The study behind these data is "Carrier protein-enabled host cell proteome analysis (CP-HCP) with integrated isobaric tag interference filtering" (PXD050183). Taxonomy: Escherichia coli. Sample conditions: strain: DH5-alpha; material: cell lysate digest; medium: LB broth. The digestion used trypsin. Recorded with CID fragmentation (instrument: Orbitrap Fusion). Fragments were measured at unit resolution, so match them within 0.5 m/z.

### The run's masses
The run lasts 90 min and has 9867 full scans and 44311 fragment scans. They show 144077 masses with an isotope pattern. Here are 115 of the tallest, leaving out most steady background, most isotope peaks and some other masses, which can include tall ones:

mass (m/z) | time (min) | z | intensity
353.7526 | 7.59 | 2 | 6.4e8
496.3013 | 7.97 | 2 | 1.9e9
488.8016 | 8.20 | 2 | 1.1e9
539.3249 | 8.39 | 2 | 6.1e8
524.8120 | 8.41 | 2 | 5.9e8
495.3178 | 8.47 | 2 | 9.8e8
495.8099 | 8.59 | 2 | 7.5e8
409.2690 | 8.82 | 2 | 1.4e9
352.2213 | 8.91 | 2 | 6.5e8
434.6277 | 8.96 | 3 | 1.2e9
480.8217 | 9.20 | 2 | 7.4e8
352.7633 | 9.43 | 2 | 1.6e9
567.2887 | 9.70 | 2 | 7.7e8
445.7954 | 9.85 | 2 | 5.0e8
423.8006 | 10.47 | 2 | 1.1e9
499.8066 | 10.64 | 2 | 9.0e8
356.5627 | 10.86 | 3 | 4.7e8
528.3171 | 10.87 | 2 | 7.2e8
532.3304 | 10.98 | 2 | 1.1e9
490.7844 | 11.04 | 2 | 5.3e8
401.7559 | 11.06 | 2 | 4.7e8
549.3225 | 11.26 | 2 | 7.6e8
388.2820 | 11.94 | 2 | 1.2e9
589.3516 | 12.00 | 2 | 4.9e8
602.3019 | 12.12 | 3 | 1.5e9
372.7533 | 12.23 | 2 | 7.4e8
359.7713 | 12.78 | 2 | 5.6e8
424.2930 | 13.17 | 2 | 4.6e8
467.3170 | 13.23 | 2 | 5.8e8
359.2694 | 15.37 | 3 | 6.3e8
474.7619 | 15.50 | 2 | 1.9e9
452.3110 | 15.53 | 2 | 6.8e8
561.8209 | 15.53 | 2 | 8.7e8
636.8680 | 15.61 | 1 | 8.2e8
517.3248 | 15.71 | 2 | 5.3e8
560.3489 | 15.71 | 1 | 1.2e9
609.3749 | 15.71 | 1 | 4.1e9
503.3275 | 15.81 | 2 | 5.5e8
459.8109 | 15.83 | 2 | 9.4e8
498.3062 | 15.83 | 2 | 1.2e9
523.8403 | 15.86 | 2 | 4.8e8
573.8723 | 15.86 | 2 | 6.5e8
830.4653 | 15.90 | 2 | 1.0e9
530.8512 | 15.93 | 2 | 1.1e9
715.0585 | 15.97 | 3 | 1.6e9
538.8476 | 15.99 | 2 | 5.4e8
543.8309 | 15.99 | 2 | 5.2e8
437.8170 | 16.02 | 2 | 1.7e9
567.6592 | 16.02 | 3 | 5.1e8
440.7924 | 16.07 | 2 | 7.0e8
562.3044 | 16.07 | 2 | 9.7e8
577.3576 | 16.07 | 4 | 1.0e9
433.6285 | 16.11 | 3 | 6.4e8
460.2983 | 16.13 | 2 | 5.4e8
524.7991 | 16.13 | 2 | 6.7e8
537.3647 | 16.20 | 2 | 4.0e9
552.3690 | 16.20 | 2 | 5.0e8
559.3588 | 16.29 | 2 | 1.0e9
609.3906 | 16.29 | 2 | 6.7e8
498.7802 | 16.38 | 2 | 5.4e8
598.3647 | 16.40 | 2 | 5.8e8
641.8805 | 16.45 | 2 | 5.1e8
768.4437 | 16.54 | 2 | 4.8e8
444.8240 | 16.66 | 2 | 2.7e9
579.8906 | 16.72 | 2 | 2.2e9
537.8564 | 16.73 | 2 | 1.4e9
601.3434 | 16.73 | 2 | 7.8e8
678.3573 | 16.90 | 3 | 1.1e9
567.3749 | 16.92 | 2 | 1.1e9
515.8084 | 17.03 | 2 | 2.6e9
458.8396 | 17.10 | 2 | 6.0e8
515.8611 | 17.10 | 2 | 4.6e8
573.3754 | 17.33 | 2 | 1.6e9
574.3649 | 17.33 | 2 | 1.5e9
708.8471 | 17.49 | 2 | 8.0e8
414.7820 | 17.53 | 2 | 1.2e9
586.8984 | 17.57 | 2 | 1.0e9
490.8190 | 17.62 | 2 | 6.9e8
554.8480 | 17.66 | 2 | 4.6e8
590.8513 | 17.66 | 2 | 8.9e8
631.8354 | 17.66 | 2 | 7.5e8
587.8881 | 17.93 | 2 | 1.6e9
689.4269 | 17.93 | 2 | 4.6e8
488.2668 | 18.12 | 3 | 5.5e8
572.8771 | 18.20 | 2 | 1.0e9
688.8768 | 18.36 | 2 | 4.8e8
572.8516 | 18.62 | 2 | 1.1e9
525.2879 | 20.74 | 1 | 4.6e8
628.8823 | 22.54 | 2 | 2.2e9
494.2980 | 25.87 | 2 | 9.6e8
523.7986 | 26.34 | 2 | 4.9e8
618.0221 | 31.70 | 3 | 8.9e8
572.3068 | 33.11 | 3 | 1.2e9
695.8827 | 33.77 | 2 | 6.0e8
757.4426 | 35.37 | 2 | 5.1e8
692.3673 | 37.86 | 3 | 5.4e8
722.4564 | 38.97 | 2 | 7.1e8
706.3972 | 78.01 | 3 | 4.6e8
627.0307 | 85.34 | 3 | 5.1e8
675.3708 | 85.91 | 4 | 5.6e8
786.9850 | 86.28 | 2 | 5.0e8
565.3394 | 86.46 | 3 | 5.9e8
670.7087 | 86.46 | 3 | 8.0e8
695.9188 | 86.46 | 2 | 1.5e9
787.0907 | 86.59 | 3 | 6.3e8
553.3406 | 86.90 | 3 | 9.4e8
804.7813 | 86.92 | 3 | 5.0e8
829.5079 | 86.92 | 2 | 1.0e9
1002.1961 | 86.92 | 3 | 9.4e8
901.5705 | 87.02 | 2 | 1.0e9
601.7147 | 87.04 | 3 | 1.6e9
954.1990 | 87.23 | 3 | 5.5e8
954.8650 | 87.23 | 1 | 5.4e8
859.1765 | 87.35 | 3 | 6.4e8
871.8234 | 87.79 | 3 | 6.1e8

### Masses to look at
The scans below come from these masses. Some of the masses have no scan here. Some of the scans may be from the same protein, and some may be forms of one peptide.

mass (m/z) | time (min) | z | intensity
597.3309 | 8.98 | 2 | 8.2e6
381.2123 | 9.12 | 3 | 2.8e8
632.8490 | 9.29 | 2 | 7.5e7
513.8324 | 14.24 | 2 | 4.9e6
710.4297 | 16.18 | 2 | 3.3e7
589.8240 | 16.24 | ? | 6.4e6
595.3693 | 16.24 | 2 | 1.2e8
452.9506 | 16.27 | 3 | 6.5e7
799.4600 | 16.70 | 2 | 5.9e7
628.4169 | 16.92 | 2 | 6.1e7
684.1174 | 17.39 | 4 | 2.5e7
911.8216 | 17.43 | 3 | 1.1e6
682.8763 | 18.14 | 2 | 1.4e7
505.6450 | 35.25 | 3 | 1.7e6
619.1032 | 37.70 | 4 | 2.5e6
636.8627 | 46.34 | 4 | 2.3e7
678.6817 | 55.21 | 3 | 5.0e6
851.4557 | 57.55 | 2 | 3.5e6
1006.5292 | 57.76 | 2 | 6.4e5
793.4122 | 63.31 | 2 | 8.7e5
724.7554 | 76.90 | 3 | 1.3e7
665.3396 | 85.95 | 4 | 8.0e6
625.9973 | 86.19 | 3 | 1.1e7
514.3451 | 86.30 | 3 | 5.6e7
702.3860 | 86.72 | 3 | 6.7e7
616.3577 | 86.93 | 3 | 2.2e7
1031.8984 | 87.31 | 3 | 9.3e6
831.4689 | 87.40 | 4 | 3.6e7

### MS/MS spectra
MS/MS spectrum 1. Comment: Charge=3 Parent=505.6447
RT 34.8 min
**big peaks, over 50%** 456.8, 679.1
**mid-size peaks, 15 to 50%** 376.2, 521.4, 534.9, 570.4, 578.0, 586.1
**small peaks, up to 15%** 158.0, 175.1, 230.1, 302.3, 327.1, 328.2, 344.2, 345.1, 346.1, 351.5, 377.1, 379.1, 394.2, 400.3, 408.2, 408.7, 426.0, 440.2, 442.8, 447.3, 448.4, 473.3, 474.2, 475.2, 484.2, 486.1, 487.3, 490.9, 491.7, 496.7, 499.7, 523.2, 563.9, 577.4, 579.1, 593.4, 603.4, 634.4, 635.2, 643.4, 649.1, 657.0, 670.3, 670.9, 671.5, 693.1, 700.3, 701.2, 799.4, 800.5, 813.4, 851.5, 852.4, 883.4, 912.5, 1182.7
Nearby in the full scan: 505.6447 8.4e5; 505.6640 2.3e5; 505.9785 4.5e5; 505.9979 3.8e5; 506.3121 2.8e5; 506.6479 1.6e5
Proposed sequence: [+229.1629]-DK[+229.1629]LPELWR
Est. probability: 0.99
Lower-ranked matches: none
From: DNA-binding transcriptional repressor RacR (racR, P76062)
Annotated peaks: 175.1 y1 | 302.3 y4 2+ | 344.2 y2-NH3 | 345.1 b1 | 408.2 b3 2+ | 456.8 b4 2+ | 474.2 y3 | 475.2 y3 iso1 | 499.7 precursor-H2O 3+ | 521.4 b5 2+ | 578.0 b6 2+ | 586.1 y7 2+ | 603.4 y4 | 670.9 b7 2+ | 700.3 y5 | 701.2 y5 iso1 | 813.4 y6 | 912.5 b4

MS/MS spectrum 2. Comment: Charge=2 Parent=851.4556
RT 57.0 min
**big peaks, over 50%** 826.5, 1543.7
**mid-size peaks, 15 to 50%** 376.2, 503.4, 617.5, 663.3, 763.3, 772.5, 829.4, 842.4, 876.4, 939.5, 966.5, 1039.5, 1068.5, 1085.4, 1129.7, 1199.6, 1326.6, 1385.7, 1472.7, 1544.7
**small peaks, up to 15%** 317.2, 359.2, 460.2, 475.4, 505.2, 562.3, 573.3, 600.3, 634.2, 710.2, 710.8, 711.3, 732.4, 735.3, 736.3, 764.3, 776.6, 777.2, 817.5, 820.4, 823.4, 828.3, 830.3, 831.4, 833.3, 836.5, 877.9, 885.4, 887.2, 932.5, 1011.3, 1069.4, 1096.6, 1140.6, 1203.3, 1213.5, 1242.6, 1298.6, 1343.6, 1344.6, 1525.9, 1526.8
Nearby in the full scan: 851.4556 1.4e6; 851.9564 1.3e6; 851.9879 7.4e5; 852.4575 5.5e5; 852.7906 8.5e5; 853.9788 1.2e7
Proposed sequence: [+229.1629]-SWMEIYTGEK[+229.1629]
Est. probability: 0.99
Lower-ranked matches: none
From: Isocitrate dehydrogenase [NADP] (icd, P08200)
Annotated peaks: 317.2 b1 | 359.2 y1-NH3 | 376.2 y1 | 475.4 a2 | 503.4 b2 | 505.2 y2 | 562.3 y3 | 600.3 y8 2+ | 634.2 b3 | 663.3 y4 | 735.3 a4 | 763.3 b4 | 764.3 b4 iso1 | 826.5 y5 | 842.4 precursor-H2O 2+ | 876.4 b5 | 939.5 y6 | 1039.5 b6 | 1068.5 y7 | 1069.4 y7 iso1 | 1140.6 b7 | 1199.6 y8 | 1298.6 a9 | 1326.6 b9 | 1385.7 y9

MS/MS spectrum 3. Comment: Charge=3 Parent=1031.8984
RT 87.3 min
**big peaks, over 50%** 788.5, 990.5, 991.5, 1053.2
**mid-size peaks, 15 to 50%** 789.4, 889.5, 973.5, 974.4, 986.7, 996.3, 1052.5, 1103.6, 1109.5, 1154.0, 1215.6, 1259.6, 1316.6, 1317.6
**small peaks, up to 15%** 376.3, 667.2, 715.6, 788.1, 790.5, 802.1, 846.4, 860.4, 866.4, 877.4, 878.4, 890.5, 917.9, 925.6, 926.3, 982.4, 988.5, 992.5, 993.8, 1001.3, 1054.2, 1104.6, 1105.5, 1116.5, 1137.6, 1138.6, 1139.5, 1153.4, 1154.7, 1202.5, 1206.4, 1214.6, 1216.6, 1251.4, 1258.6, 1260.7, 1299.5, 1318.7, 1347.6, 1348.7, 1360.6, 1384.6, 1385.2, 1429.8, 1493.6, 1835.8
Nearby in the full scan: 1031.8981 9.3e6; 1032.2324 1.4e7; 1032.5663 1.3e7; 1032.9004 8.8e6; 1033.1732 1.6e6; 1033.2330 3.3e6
Proposed sequence: LNVPENPIIPYIEGDGIGVDVTPAMLK[+229.1629]
Est. probability: 0.99
Lower-ranked matches: none
From: Isocitrate dehydrogenase [NADP] (icd, P08200)
Annotated peaks: 376.3 y1 | 667.2 b6 | 715.6 y12 2+ | 788.5 y5 | 789.4 y5 iso1 | 860.4 b8-NH3 | 866.4 y15 2+ | 877.4 b8 | 889.5 y6 | 890.5 y6 iso1 | 917.9 b17 2+ | 973.5 b9-NH3 | 974.4 b9-NH3 iso1 | 988.5 y7 | 990.5 b9 | 991.5 b9 iso1 | 996.3 b19 2+ | 1052.5 y18 2+ | 1103.6 y8 | 1104.6 y8 iso1 | 1109.5 y19 2+ | 1154.0 b22 2+ | 1214.6 y21 2+ | 1259.6 y10 | 1260.7 y10 iso1 | 1384.6 y24 2+ | 1429.8 y12

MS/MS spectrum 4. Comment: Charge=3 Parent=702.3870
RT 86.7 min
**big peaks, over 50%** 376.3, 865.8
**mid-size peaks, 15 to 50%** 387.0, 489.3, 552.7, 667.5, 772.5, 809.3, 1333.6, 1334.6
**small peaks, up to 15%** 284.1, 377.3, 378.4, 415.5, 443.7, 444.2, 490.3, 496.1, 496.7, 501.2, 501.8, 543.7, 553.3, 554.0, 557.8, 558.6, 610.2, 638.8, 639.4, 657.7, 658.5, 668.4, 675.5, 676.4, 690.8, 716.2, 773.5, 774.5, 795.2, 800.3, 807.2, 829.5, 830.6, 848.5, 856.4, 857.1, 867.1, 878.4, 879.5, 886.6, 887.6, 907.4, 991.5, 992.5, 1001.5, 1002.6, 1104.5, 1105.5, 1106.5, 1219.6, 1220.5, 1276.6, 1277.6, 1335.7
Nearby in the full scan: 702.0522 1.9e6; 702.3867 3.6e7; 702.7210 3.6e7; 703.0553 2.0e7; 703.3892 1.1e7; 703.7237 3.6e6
Proposed sequence: [+229.1629]-EEFGGELIDGGPWLK[+229.1629]
Est. probability: 0.99
Lower-ranked matches: none
From: Isocitrate dehydrogenase [NADP] (icd, P08200)
Annotated peaks: 376.3 y1 | 377.3 y1 iso1 | 387.0 y4 2+ | 415.5 y5 2+ | 489.3 y2 | 490.3 y2 iso1 | 501.2 y7 2+ | 552.7 b8 2+ | 557.8 y8 2+ | 610.2 b9 2+ | 638.8 b10 2+ | 667.5 b11 2+ | 675.5 y3 | 676.4 y3 iso1 | 772.5 y4 | 773.5 y4 iso1 | 809.3 y13 2+ or b13 2+ | 829.5 y5 | 830.6 y5 iso1 | 856.4 b14-H2O 2+ | 865.8 b14 2+ | 878.4 b6 | 886.6 y6 | 887.6 y6 iso1 | 991.5 b7 | 992.5 b7 iso1 | 1001.5 y7 | 1002.6 y7 iso1 | 1104.5 b8 | 1105.5 b8 iso1 | 1219.6 b9 | 1220.5 b9 iso1 | 1276.6 b10 | 1277.6 b10 iso1 | 1333.6 b11 | 1334.6 b11 iso1

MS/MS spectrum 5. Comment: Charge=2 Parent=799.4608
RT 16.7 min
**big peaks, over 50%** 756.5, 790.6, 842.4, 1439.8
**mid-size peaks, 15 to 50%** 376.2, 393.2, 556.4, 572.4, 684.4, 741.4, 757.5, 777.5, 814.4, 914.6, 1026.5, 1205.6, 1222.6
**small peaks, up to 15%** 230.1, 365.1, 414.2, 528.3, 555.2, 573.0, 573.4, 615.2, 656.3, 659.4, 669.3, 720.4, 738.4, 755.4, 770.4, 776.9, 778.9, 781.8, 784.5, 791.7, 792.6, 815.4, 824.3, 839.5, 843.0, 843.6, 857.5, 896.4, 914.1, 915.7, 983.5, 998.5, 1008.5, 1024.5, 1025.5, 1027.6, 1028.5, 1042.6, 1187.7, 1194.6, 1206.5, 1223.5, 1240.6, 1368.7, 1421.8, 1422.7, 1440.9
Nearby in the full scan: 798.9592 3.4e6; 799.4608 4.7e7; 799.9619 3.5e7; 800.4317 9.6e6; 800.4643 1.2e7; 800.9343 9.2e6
Proposed sequence: [+229.1629]-YYQGTPSPVK[+229.1629]
Est. probability: 0.99
Lower-ranked matches: none
From: Isocitrate dehydrogenase [NADP] (icd, P08200)
Annotated peaks: 365.1 a1 | 376.2 y1 | 393.2 b1 | 528.3 a2 | 556.4 b2 | 572.4 y3 | 656.3 a3 | 659.4 y4 | 684.4 b3 | 738.4 y5-H2O | 741.4 b4 | 756.5 y5 | 757.5 y5 iso1 | 790.6 precursor-H2O 2+ | 814.4 a5 | 824.3 b5-H2O | 839.5 y6-H2O | 842.4 b5 | 857.5 y6 | 896.4 y7-H2O | 914.6 y7 | 915.7 y7 iso1 | 998.5 a7 | 1008.5 b7-H2O | 1024.5 y8-H2O | 1025.5 y8-NH3 | 1026.5 b7 | 1027.6 b7 iso1 | 1042.6 y8 | 1187.7 y9-H2O | 1194.6 a9 | 1205.6 y9 | 1206.5 y9 iso1 | 1222.6 b9 | 1223.5 b9 iso1

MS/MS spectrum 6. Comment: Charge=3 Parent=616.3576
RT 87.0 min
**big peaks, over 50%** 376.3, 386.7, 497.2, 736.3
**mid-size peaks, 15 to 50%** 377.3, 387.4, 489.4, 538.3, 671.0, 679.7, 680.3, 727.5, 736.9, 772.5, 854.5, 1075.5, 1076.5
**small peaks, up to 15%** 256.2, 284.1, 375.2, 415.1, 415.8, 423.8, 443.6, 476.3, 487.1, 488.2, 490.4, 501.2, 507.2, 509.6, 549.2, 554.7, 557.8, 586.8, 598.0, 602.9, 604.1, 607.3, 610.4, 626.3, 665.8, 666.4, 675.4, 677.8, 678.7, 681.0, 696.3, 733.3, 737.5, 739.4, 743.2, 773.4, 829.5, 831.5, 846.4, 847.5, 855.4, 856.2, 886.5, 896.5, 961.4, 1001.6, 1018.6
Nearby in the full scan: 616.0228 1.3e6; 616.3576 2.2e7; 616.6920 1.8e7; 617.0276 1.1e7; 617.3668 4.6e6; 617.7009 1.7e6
Against scan 4, the neutral mass is about 258.09 Da lighter. Shared peaks include that scan's y2, y3, y4, y4 2+, y5, y6, y7 and y8 2+. Moved by the same mass, divided by the ion's charge: that scan's b7 to 733.3 (b5 here), b8 to 846.4 (b6 here), b8 2+ to 423.8 (b6 2+ here), b9 to 961.4 (b7 here), b10 to 1018.6 (b8 here).
Proposed sequence: [+229.1629]-FGGELIDGGPWLK[+229.1629]
Est. probability: 0.99
Lower-ranked matches: none
From: Isocitrate dehydrogenase [NADP] (icd, P08200)
Annotated peaks: 376.3 y1 | 377.3 y1 iso1 | 386.7 y4 2+ | 423.8 b6 2+ | 489.4 y2 | 490.4 y2 iso1 | 538.3 b9 2+ | 557.8 y8 2+ | 586.8 b10 2+ | 671.0 b11-H2O 2+ | 675.4 y3 | 679.7 b11 2+ | 733.3 b5 | 736.3 b12 2+ or y12 2+ | 772.5 y4 | 773.4 y4 iso1 | 829.5 y5 | 846.4 b6 | 847.5 b6 iso1 | 886.5 y6 | 961.4 b7 | 1001.6 y7 | 1018.6 b8 | 1075.5 b9 | 1076.5 b9 iso1

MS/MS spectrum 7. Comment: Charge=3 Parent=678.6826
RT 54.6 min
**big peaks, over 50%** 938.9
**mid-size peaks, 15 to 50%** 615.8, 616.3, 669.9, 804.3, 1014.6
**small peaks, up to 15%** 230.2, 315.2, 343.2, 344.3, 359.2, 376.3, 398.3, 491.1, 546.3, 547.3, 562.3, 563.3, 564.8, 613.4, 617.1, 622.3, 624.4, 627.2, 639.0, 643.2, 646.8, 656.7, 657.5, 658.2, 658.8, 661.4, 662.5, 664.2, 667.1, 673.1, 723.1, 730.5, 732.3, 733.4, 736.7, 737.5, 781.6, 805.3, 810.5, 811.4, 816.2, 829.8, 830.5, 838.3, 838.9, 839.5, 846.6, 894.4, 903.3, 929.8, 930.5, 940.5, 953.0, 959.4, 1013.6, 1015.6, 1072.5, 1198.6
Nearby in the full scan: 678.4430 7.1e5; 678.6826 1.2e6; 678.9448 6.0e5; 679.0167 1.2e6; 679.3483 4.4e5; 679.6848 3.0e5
Proposed sequence: [+229.1629]-ENSEDIYAGIEWK[+229.1629] and a sodium ion in place of a proton (+21.982 Da), position not fixed by the fragments
Est. probability: 0.90
Lower-ranked matches: none
From: Isocitrate dehydrogenase [NADP] (icd, P08200)
Annotated peaks: 376.3 y1 | 562.3 y2 | 563.3 y2 iso1 | 615.8 y8 2+ | 781.6 y11 2+ | 804.3 b5 | 805.3 b5 iso1

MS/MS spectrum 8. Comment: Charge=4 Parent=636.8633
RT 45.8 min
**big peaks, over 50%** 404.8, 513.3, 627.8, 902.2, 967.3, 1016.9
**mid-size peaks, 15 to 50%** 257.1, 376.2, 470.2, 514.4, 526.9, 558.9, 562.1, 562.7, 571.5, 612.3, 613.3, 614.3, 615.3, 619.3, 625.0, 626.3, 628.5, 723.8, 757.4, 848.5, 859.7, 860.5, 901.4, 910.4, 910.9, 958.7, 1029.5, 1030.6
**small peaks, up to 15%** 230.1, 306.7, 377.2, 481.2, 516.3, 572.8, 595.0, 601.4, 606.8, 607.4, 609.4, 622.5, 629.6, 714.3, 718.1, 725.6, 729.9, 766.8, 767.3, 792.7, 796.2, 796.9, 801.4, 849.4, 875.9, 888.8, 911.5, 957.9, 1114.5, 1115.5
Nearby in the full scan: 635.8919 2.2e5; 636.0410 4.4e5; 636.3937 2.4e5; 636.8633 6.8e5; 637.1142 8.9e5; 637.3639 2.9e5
Proposed sequence: [+229.1629]-AAIEYAIANDRDSVTLVHK[+229.1629]
Est. probability: 0.99
Lower-ranked matches: none
From: Isocitrate dehydrogenase [NADP] (icd, P08200)
Annotated peaks: 306.7 y3 2+ | 376.2 y1 | 377.2 y1 iso1 | 513.3 y2 | 514.4 y2 iso1 | 612.3 y3 | 614.3 b4 | 622.5 b10-H2O 2+ | 725.6 y4 | 766.8 b12 2+ | 792.7 y12 2+ | 801.4 b13-H2O 2+ | 848.5 b6 | 849.4 b6 iso1 | 910.9 b15 2+ | 967.3 b16 2+ | 1016.9 b17 2+

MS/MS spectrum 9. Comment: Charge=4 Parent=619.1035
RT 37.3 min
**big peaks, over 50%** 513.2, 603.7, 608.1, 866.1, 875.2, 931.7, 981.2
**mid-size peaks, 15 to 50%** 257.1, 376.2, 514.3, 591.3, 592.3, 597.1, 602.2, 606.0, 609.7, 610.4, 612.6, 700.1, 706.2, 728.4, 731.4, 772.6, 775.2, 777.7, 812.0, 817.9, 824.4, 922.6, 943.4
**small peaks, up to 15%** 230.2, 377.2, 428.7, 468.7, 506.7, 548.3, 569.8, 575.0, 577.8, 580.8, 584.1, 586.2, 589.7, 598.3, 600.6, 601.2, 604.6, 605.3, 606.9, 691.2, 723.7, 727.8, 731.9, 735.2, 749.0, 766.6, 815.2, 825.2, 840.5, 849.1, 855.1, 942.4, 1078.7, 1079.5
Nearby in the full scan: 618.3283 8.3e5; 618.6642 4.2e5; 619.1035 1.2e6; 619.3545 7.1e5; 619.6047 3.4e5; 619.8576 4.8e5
Relative to scan 8, the neutral mass is about 71.04 Da lighter. Shared peaks include scan 8's y1 and y2. Moved by the same mass, divided by the ion's charge: scan 8's b12 2+ to 731.4 (b11 2+ here), b15 2+ to 875.2 (b14 2+ here), b16 2+ to 931.7 (b15 2+ here), b17 2+ to 981.2 (b16 2+ here).
Proposed sequence: [+229.1629]-AIEYAIANDRDSVTLVHK[+229.1629]
Est. probability: 0.99
Lower-ranked matches: none
From: Isocitrate dehydrogenase [NADP] (icd, P08200)
Annotated peaks: 257.1 y2 2+ | 376.2 y1 | 377.2 y1 iso1 | 428.7 y9 3+ | 513.2 y2 | 514.3 y2 iso1 | 700.1 y10 2+ or b17 3+ | 706.2 b4 | 731.4 b11 2+ | 775.2 b12 2+ | 824.4 b13 2+ | 849.1 y13 2+ | 866.1 b14-H2O 2+ | 875.2 b14 2+ | 922.6 b15-H2O 2+ | 931.7 b15 2+ | 943.4 b7-H2O | 981.2 b16 2+

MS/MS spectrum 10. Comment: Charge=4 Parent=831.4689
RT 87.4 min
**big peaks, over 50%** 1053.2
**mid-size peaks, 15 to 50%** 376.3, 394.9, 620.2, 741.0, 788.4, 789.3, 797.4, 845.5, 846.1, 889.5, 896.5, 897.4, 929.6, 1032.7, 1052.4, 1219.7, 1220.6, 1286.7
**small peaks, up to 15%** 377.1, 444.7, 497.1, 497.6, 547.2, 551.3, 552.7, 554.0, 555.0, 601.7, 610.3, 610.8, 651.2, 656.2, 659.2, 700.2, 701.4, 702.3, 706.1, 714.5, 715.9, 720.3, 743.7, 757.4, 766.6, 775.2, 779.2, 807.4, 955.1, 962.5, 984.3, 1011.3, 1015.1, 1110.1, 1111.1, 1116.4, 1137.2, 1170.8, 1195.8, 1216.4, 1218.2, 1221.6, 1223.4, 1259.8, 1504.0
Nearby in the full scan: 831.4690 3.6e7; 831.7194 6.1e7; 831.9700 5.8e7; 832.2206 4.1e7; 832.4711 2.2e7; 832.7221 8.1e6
Compared with scan 3, this peptide measures about 229.17 Da heavier. Recurring here: scan 3's y1, y5 and y6. Shifted by that mass, divided by the ion's charge: scan 3's b6 to 896.5, b9 to 1219.7, b17 2+ to 1032.7, b19 2+ to 1111.1.
Proposed sequence: [+229.1629]-LNVPENPIIPYIEGDGIGVDVTPAMLK[+229.1629]
Est. probability: 0.90
Lower-ranked matches: none
From: Isocitrate dehydrogenase [NADP] (icd, P08200)
Annotated peaks: 376.3 y1 | 394.9 y5 2+ | 788.4 y5 | 789.3 y5 iso1 | 889.5 y6 | 896.5 b6 | 1032.7 b17 2+ | 1052.4 y18 2+ or b18-H2O 2+ | 1111.1 b19 2+ | 1219.7 b9 | 1220.6 b9 iso1

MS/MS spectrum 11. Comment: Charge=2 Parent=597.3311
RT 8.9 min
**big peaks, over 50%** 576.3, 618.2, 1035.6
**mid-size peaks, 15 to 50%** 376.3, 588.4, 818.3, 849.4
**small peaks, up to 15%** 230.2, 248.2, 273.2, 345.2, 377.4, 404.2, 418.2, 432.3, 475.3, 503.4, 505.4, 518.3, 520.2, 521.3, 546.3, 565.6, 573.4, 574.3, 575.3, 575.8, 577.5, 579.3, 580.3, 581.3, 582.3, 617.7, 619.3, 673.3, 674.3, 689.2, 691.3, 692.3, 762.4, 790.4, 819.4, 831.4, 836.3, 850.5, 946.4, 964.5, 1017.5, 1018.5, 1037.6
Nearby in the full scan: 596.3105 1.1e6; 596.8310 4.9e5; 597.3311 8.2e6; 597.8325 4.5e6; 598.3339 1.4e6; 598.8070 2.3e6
Proposed sequence: [+229.1629]-DSADAEK[+229.1629]
Est. probability: 0.99
Lower-ranked matches: none
From: Isocitrate dehydrogenase [NADP] (icd, P08200)
Annotated peaks: 345.2 b1 | 376.3 y1 | 377.4 y1 iso1 | 404.2 a2 | 432.3 b2 | 475.3 a3 | 503.4 b3 | 505.4 y2 | 576.3 y3 | 588.4 precursor-H2O 2+ | 618.2 b4 | 619.3 b4 iso1 | 673.3 y4-H2O | 689.2 b5 | 691.3 y4 | 692.3 y4 iso1 | 762.4 y5 | 790.4 a6 | 818.3 b6 | 819.4 b6 iso1 | 831.4 y6-H2O | 849.4 y6 | 850.5 y6 iso1

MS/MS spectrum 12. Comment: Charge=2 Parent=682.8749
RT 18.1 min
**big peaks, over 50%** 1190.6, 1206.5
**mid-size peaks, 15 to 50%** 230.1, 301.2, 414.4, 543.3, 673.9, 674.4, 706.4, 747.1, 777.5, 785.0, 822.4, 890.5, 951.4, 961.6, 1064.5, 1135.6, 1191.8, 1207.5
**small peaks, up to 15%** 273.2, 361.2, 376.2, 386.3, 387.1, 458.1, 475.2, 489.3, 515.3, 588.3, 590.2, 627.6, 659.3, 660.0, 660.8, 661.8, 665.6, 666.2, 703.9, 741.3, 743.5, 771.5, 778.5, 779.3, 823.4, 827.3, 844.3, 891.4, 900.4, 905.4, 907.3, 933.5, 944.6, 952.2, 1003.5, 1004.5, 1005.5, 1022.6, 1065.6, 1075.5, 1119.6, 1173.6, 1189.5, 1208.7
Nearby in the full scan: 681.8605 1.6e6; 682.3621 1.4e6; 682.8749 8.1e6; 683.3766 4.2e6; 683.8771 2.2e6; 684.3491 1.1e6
Proposed sequence: [+229.1629]-AIEYAIANDR
Est. probability: 0.99
Lower-ranked matches: none
From: Isocitrate dehydrogenase [NADP] (icd, P08200)
Annotated peaks: 273.2 a1 | 301.2 b1 | 386.3 a2 | 387.1 y3-NH3 | 414.4 b2 | 458.1 y4-NH3 | 475.2 y4 | 515.3 a3 | 543.3 b3 | 588.3 y5 | 659.3 y6 | 673.9 precursor-H2O 2+ | 706.4 b4 | 777.5 b5 | 778.5 b5 iso1 | 822.4 y7 | 823.4 y7 iso1 | 890.5 b6 | 891.4 b6 iso1 | 951.4 y8 | 952.2 y8 iso1 | 961.6 b7 | 1064.5 y9 | 1065.6 y9 iso1 | 1075.5 b8 | 1173.6 b9-NH3 | 1190.6 b9

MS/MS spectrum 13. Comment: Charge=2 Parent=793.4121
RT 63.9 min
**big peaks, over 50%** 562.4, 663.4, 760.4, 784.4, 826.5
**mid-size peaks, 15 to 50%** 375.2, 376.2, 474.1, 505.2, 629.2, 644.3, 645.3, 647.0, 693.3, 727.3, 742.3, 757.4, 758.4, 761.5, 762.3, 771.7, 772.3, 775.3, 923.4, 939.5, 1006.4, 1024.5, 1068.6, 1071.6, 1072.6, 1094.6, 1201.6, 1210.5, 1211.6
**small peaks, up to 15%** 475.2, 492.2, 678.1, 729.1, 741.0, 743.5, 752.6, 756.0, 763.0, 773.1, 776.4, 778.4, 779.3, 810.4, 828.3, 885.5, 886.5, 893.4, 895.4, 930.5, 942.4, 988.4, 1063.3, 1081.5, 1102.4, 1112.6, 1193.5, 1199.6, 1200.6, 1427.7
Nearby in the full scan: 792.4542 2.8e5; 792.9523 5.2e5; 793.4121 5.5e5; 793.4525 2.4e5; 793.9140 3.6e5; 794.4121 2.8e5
Compared with scan 2, the neutral mass is about 116.09 Da lighter. The peaks in common include that scan's y1, y2, y3, y4, y5, y6, y7 and y8. Shifted by that mass: scan 2's b5 to 760.4 (b6 here), b6 to 923.4 (b7 here), b7 to 1024.5 (b8 here), b9 to 1210.5 (b10 here).
Proposed sequence: ISWMEIYTGEK[+229.1629]
Est. probability: 0.99
Lower-ranked matches: none
From: Isocitrate dehydrogenase [NADP] (icd, P08200)
Annotated peaks: 376.2 y1 | 505.2 y2 | 562.4 y3 | 629.2 b5-H2O | 663.4 y4 | 693.3 y9 2+ | 742.3 b6-H2O | 760.4 b6 | 761.5 b6 iso1 | 784.4 precursor-H2O 2+ | 826.5 y5 | 923.4 b7 | 939.5 y6 | 1006.4 b8-H2O | 1024.5 b8 | 1068.6 y7 | 1081.5 b9 | 1199.6 y8 | 1210.5 b10 | 1211.6 b10 iso1

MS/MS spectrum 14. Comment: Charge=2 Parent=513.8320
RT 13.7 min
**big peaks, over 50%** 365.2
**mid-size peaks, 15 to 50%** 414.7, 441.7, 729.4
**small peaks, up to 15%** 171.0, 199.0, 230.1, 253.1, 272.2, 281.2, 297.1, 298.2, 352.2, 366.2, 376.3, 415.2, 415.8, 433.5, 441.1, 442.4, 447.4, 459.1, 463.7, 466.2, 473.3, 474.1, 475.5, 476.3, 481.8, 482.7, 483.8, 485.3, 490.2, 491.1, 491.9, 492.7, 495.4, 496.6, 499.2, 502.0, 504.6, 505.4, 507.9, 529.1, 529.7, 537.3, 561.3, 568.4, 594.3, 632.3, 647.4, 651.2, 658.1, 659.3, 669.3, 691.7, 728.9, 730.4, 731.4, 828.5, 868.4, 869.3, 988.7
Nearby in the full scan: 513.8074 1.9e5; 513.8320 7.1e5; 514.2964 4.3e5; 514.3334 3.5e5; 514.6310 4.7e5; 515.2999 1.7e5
Proposed sequence: VVVPAQGK[+229.1629]
Est. probability: 0.99
Lower-ranked matches: none
From: Isocitrate dehydrogenase [NADP] (icd, P08200)
Annotated peaks: 171.0 a2 | 199.0 b2 | 298.2 b3 | 365.2 y5 2+ | 376.3 y1 | 414.7 y6 2+ | 415.2 y2-H2O | 504.6 precursor-H2O 2+ | 561.3 y3 | 594.3 b6 | 729.4 y5 | 730.4 y5 iso1 | 828.5 y6

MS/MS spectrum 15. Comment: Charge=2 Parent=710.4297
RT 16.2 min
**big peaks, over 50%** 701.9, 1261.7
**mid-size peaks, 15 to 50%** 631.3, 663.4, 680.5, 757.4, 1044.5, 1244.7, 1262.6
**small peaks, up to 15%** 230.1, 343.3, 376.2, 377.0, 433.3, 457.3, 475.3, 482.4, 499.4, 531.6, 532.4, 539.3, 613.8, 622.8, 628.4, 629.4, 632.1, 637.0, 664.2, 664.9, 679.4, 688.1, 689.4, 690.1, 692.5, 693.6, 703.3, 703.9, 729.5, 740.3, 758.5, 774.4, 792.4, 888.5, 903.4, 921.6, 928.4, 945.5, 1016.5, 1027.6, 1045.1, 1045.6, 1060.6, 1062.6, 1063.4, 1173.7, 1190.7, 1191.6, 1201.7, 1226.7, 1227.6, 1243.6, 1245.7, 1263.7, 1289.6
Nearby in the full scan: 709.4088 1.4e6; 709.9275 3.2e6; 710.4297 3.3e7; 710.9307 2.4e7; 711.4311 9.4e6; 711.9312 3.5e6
Proposed sequence: [+229.1629]-LREEMGVK[+229.1629]
Est. probability: 0.99
Lower-ranked matches: none
From: Isocitrate dehydrogenase [NADP] (icd, P08200)
Annotated peaks: 376.2 y1 | 457.3 y2-H2O | 499.4 b2 | 532.4 y3 | 539.3 y7 2+ | 628.4 b3 | 663.4 y4 | 664.2 y4 iso1 | 701.9 precursor-H2O 2+ | 729.5 a4 | 757.4 b4 | 758.5 b4 iso1 | 774.4 y5-H2O | 792.4 y5 | 888.5 b5 | 903.4 y6-H2O | 921.6 y6 | 945.5 b6 | 1016.5 a7 | 1027.6 b7-NH3 | 1044.5 b7

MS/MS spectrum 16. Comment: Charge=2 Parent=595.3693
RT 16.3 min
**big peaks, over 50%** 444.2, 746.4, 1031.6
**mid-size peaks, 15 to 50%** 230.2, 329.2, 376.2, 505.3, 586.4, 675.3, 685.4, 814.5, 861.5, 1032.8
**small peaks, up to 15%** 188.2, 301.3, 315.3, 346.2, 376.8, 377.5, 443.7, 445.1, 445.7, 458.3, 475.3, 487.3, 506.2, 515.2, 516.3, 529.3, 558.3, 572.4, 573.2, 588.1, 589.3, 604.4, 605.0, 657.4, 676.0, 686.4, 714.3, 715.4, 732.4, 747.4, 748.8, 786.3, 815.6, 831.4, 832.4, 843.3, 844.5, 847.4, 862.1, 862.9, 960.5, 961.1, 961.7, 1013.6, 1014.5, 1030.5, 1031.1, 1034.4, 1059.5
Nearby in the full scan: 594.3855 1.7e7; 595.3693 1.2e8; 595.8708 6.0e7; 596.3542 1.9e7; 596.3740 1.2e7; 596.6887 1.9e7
Proposed sequence: [+229.1629]-VDAAVEK[+229.1629]
Est. probability: 0.99
Lower-ranked matches: none
From: Isocitrate dehydrogenase [NADP] (icd, P08200)
Annotated peaks: 301.3 a1 | 329.2 b1 | 376.2 y1 | 444.2 b2 | 445.1 b2 iso1 | 505.3 y2 | 506.2 y2 iso1 | 515.2 b3 | 516.3 b3 iso1 | 558.3 a4 | 604.4 y3 | 675.3 y4 | 685.4 b5 | 686.4 b5 iso1 | 746.4 y5 | 747.4 y5 iso1 | 814.5 b6 | 815.6 b6 iso1 | 861.5 y6

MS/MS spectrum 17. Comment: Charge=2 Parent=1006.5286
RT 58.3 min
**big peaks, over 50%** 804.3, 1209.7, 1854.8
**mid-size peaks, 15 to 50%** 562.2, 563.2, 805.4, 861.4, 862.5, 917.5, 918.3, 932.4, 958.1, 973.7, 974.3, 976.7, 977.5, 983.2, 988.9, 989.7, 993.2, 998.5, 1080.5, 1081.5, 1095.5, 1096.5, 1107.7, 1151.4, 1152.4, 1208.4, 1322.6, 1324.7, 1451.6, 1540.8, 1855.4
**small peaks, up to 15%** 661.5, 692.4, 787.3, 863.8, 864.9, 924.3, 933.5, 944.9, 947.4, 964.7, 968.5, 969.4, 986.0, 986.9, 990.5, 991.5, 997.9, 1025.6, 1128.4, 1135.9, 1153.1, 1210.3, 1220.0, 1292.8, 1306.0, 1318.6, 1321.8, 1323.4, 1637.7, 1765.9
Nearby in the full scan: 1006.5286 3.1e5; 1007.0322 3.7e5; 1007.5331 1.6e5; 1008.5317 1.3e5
Proposed sequence: [+229.1629]-ENSEDIYAGIEWK[+229.1629]
Est. probability: 0.99
Lower-ranked matches: none
From: Isocitrate dehydrogenase [NADP] (icd, P08200)
Annotated peaks: 562.2 y2 | 787.3 b5-NH3 or y4-NH3 | 804.3 b5 or y4 | 861.4 y5 | 862.5 y5 iso1 | 917.5 b6 | 932.4 y6 | 933.5 y6 iso1 | 1080.5 b7 | 1095.5 y7 | 1151.4 b8 | 1208.4 b9 or y8

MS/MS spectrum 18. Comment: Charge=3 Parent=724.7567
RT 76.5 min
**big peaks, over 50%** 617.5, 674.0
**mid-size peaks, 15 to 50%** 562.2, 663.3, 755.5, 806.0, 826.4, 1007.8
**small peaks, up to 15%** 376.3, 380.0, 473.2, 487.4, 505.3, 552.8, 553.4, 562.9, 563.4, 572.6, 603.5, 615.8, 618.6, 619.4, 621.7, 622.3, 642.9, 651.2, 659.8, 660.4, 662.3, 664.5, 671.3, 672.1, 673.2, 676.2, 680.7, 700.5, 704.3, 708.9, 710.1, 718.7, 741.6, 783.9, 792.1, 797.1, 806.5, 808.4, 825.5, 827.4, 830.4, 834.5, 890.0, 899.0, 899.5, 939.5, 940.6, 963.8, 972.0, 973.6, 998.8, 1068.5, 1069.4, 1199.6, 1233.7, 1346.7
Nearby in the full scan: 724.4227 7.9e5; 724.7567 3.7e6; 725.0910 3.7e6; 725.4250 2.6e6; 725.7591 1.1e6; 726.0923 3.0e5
Compared with scan 2, this peptide measures about 470.35 Da heavier. Recurring here: scan 2's y1, y2, y3, y4, y5, y6, y7 and y8. Shifted by that mass: scan 2's b2 to 973.6 (b4 here), b4 to 1233.7 (b6 here), b5 to 1346.7 (b7 here).
Proposed sequence: [+229.1629]-K[+229.1629]ISWMEIYTGEK[+229.1629]
Est. probability: 0.99
Lower-ranked matches: none
From: Isocitrate dehydrogenase [NADP] (icd, P08200)
Annotated peaks: 376.3 y1 | 487.4 b4 2+ | 505.3 y2 | 552.8 b5 2+ | 562.2 y3 | 617.5 b6 2+ | 663.3 y4 | 664.5 y4 iso1 | 674.0 b7 2+ | 700.5 b2 | 755.5 b8 2+ | 797.1 b9-H2O 2+ | 806.0 b9 2+ | 808.4 y5-H2O | 826.4 y5 | 827.4 y5 iso1 | 834.5 b10 2+ | 899.0 b11 2+ | 939.5 y6 | 940.6 y6 iso1 | 973.6 b4 | 1068.5 y7 | 1069.4 y7 iso1 | 1199.6 y8 | 1233.7 b6 | 1346.7 b7

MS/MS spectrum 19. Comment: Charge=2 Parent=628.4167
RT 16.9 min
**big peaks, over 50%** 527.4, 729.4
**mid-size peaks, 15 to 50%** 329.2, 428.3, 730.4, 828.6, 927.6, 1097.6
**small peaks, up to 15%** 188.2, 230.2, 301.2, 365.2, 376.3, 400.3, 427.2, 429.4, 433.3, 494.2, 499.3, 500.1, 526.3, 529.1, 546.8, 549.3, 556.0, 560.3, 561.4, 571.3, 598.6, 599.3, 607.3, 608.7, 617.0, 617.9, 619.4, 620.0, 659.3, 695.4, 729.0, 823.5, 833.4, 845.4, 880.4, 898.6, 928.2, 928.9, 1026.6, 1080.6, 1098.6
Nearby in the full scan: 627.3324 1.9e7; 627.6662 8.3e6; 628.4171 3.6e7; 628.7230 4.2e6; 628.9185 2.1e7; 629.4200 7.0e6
Against scan 14, this peptide measures about 229.17 Da heavier. Shared peaks include that scan's y1, y3, y5 and y6. Moved by the same mass: that scan's b2 to 428.3, b3 to 527.4, b6 to 823.5.
Proposed sequence: [+229.1629]-VVVPAQGK[+229.1629]
Est. probability: 0.99
Lower-ranked matches: none
From: Isocitrate dehydrogenase [NADP] (icd, P08200)
Annotated peaks: 301.2 a1 | 329.2 b1 | 376.3 y1 | 400.3 a2 | 428.3 b2 | 429.4 b2 iso1 | 433.3 y2 | 499.3 a3 | 527.4 b3 | 561.4 y3 | 619.4 precursor-H2O 2+ | 695.4 b5 | 729.4 y5 | 730.4 y5 iso1 | 823.5 b6 | 828.6 y6 | 927.6 y7

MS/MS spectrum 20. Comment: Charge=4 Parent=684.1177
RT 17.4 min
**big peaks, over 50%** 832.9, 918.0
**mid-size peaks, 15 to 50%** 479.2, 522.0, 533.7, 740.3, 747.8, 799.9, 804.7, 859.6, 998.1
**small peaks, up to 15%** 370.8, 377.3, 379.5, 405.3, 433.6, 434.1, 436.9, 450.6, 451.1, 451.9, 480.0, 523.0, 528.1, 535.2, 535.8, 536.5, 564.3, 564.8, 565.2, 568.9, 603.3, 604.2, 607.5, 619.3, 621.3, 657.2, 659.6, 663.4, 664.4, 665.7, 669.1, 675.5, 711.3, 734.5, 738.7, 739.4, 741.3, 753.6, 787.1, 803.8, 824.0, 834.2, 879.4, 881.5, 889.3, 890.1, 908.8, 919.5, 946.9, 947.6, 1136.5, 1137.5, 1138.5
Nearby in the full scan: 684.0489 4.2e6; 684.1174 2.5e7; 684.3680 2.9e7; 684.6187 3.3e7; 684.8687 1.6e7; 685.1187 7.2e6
Proposed sequence: [+229.1629]-FPEHC[+57.0215]GIGIK[+229.1629]PC[+57.0215]SEEGTK[+229.1629]
Est. probability: 0.99
Lower-ranked matches: none
From: Isocitrate dehydrogenase [NADP] (icd, P08200)
Annotated peaks: 370.8 b4 2+ | 377.3 b1 | 451.1 b5 2+ | 479.2 b6 2+ | 533.7 b10 3+ | 535.8 b7 2+ | 536.5 y10 3+ | 564.3 b8 2+ | 603.3 b3 | 604.2 b3 iso1 | 663.4 y4 | 665.7 y14 3+ | 740.3 b4 | 741.3 b4 iso1 | 747.8 y9 2+ | 799.9 b10 2+ | 803.8 y10 2+ | 832.9 y11 2+ | 879.4 y6 | 889.3 y12 2+ | 1136.5 y8 | 1137.5 y8 iso1

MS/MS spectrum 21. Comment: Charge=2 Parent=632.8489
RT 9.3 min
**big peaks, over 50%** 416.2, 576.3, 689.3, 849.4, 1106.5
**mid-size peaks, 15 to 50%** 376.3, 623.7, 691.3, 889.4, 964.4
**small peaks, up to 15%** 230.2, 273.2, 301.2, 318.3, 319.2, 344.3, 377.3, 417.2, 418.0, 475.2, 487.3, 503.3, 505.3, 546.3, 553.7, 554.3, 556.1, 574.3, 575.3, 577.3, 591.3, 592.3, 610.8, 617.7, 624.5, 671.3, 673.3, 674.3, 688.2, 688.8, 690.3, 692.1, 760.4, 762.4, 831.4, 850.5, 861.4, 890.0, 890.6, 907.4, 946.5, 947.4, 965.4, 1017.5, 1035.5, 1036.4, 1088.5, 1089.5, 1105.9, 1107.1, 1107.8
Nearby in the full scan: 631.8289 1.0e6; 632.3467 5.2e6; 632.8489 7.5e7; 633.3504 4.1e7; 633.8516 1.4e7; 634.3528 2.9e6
Relative to scan 11, this peptide measures about 71.04 Da heavier. Shared peaks include that scan's y1, y2, y3, y4, y5 and y6. Moved by the same mass: that scan's b1 to 416.2 (b2 here), b2 to 503.3 (b3 here), b3 to 574.3 (b4 here), b4 to 689.3 (b5 here), b5 to 760.4 (b6 here).
Proposed sequence: [+229.1629]-ADSADAEK[+229.1629]
Est. probability: 0.99
Lower-ranked matches: none
From: Isocitrate dehydrogenase [NADP] (icd, P08200)
Annotated peaks: 273.2 a1 | 301.2 b1 | 376.3 y1 | 377.3 y1 iso1 | 416.2 b2 | 417.2 b2 iso1 | 503.3 b3 | 505.3 y2 | 546.3 a4 | 574.3 b4 | 575.3 b4 iso1 | 576.3 y3 | 577.3 y3 iso1 | 623.7 precursor-H2O 2+ | 671.3 b5-H2O | 689.3 b5 | 690.3 b5 iso1 | 691.3 y4 | 692.1 y4 iso1 | 760.4 b6 | 762.4 y5 | 831.4 y6-H2O | 849.4 y6 | 850.5 y6 iso1 | 861.4 a7 | 889.4 b7 | 946.5 y7-H2O | 964.4 y7 | 965.4 y7 iso1

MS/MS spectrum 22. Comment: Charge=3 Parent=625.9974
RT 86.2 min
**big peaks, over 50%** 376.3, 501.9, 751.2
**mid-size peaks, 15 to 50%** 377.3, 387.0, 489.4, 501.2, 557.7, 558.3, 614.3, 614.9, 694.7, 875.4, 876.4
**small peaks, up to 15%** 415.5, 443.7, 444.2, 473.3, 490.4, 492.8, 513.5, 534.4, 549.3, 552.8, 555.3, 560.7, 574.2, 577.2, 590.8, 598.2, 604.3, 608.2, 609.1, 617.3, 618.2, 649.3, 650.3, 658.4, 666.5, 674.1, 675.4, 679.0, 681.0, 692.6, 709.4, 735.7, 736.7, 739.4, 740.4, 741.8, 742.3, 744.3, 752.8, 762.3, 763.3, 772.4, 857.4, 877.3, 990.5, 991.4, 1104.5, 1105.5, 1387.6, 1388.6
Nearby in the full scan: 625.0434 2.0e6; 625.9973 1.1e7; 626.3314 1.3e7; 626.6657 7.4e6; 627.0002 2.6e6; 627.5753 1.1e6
Relative to scan 4, the neutral mass is about 229.17 Da lighter. The peaks in common include scan 4's y1, y2, y3, y4, y4 2+, y7 2+ and y8 2+. Shifted by that mass: scan 4's b6 to 649.3, b7 to 762.3, b8 to 875.4, b9 to 990.5, b11 to 1104.5.
Proposed sequence: EEFGGELIDGGPWLK[+229.1629]
Est. probability: 0.99
Lower-ranked matches: none
From: Isocitrate dehydrogenase [NADP] (icd, P08200)
Annotated peaks: 376.3 y1 | 377.3 y1 iso1 | 387.0 y4 2+ | 489.4 y2 | 490.4 y2 iso1 | 501.2 y7 2+ | 552.8 b11 2+ | 557.7 y8 2+ | 614.3 y9 2+ | 649.3 b6 | 650.3 b6 iso1 | 658.4 y3-NH3 | 675.4 y3 | 679.0 y10 2+ | 694.7 b13 2+ | 744.3 b7-H2O | 751.2 b14 2+ | 762.3 b7 | 772.4 y4 | 857.4 b8-H2O | 875.4 b8 | 876.4 b8 iso1 | 990.5 b9 | 1104.5 b11 | 1105.5 b11 iso1 | 1387.6 b13

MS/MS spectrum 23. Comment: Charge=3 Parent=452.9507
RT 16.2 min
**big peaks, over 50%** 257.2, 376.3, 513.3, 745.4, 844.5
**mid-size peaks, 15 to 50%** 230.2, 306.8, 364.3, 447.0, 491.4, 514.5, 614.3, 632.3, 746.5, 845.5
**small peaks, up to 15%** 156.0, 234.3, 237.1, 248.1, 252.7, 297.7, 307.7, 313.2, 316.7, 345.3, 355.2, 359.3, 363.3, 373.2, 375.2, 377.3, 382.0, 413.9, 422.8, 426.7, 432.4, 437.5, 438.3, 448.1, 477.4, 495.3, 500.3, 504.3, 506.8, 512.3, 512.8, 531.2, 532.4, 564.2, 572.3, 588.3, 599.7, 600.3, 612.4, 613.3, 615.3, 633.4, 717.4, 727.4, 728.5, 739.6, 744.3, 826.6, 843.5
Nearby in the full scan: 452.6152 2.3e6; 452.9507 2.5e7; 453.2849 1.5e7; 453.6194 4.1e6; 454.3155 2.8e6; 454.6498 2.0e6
Compared with scan 9, this peptide measures about 1116.55 Da lighter. Recurring here: scan 9's y1, y2 and y2 2+. Moved by the same mass, divided by the ion's charge: scan 9's b15 2+ to 373.2 (b5 2+ here), b16 2+ to 422.8 (b6 2+ here).
Proposed sequence: [+229.1629]-DSVTLVHK[+229.1629]
Est. probability: 0.99
Lower-ranked matches: none
From: Isocitrate dehydrogenase [NADP] (icd, P08200)
Annotated peaks: 257.2 y2 2+ | 306.8 y3 2+ | 345.3 b1 | 363.3 y4 2+ | 364.3 b5-H2O 2+ | 373.2 b5 2+ | 376.3 y1 | 377.3 y1 iso1 | 422.8 b6 2+ | 447.0 precursor-H2O 3+ | 491.4 b7 2+ | 495.3 y2-H2O | 506.8 y7 2+ | 513.3 y2 | 514.5 y2 iso1 | 531.2 b3 | 532.4 b3 iso1 | 612.4 y3 | 613.3 y3 iso1 | 614.3 b4-H2O | 615.3 b4-H2O iso1 | 632.3 b4 | 633.4 b4 iso1 | 745.4 b5 | 746.5 b5 iso1 | 844.5 b6 | 845.5 b6 iso1

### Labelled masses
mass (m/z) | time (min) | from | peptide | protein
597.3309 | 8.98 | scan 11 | [+229.1629]-DSADAEK[+229.1629] | icd
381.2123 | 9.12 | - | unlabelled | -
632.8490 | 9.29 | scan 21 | [+229.1629]-ADSADAEK[+229.1629] | icd
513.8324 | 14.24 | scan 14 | VVVPAQGK[+229.1629] | icd
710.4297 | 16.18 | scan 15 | [+229.1629]-LREEMGVK[+229.1629] | icd
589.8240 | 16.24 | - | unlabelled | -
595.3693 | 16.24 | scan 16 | [+229.1629]-VDAAVEK[+229.1629] | icd
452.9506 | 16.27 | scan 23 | [+229.1629]-DSVTLVHK[+229.1629] | icd
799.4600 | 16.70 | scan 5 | [+229.1629]-YYQGTPSPVK[+229.1629] | icd
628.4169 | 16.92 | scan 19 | [+229.1629]-VVVPAQGK[+229.1629] | icd
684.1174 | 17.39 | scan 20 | [+229.1629]-FPEHC[+57.0215]GIGIK[+229.1629]PC[+57.0215]SEEGTK[+229.1629] | icd
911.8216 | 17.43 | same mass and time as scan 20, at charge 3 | [+229.1629]-FPEHC[+57.0215]GIGIK[+229.1629]PC[+57.0215]SEEGTK[+229.1629] | icd
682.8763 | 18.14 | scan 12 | [+229.1629]-AIEYAIANDR | icd
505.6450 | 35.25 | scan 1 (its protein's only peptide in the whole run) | [+229.1629]-DK[+229.1629]LPELWR | racR (rests on one peptide)
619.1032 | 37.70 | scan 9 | [+229.1629]-AIEYAIANDRDSVTLVHK[+229.1629] | icd
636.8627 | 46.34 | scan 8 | [+229.1629]-AAIEYAIANDRDSVTLVHK[+229.1629] | icd
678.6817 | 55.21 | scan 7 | [+229.1629]-ENSEDIYAGIEWK[+229.1629] with a sodium ion in place of a proton (+21.982 Da); the site is not settled | icd
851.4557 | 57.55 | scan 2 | [+229.1629]-SWMEIYTGEK[+229.1629] | icd
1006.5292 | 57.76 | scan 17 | [+229.1629]-ENSEDIYAGIEWK[+229.1629] | icd
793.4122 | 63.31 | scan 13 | ISWMEIYTGEK[+229.1629] | icd
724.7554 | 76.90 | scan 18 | [+229.1629]-K[+229.1629]ISWMEIYTGEK[+229.1629] | icd
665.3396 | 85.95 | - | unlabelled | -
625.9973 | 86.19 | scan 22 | EEFGGELIDGGPWLK[+229.1629] | icd
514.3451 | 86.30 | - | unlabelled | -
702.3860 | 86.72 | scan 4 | [+229.1629]-EEFGGELIDGGPWLK[+229.1629] | icd
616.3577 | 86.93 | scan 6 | [+229.1629]-FGGELIDGGPWLK[+229.1629] | icd
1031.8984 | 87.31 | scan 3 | LNVPENPIIPYIEGDGIGVDVTPAMLK[+229.1629] | icd
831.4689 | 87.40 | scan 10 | [+229.1629]-LNVPENPIIPYIEGDGIGVDVTPAMLK[+229.1629] | icd

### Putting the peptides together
- Scans 2, 3, 4, 5, 6, 7, 8, 9, 10, 11, 12, 13, 14, 15, 16, 17, 18, 19, 20, 21, 22 and 23: 18 peptides of Isocitrate dehydrogenase [NADP] (icd, P08200). These scans cover residues 5-12, 21-47, 49-55, 62-73, 133-142, 154-174, 179-186, 190-207, 212-230 and 251-265 of its 416 residues.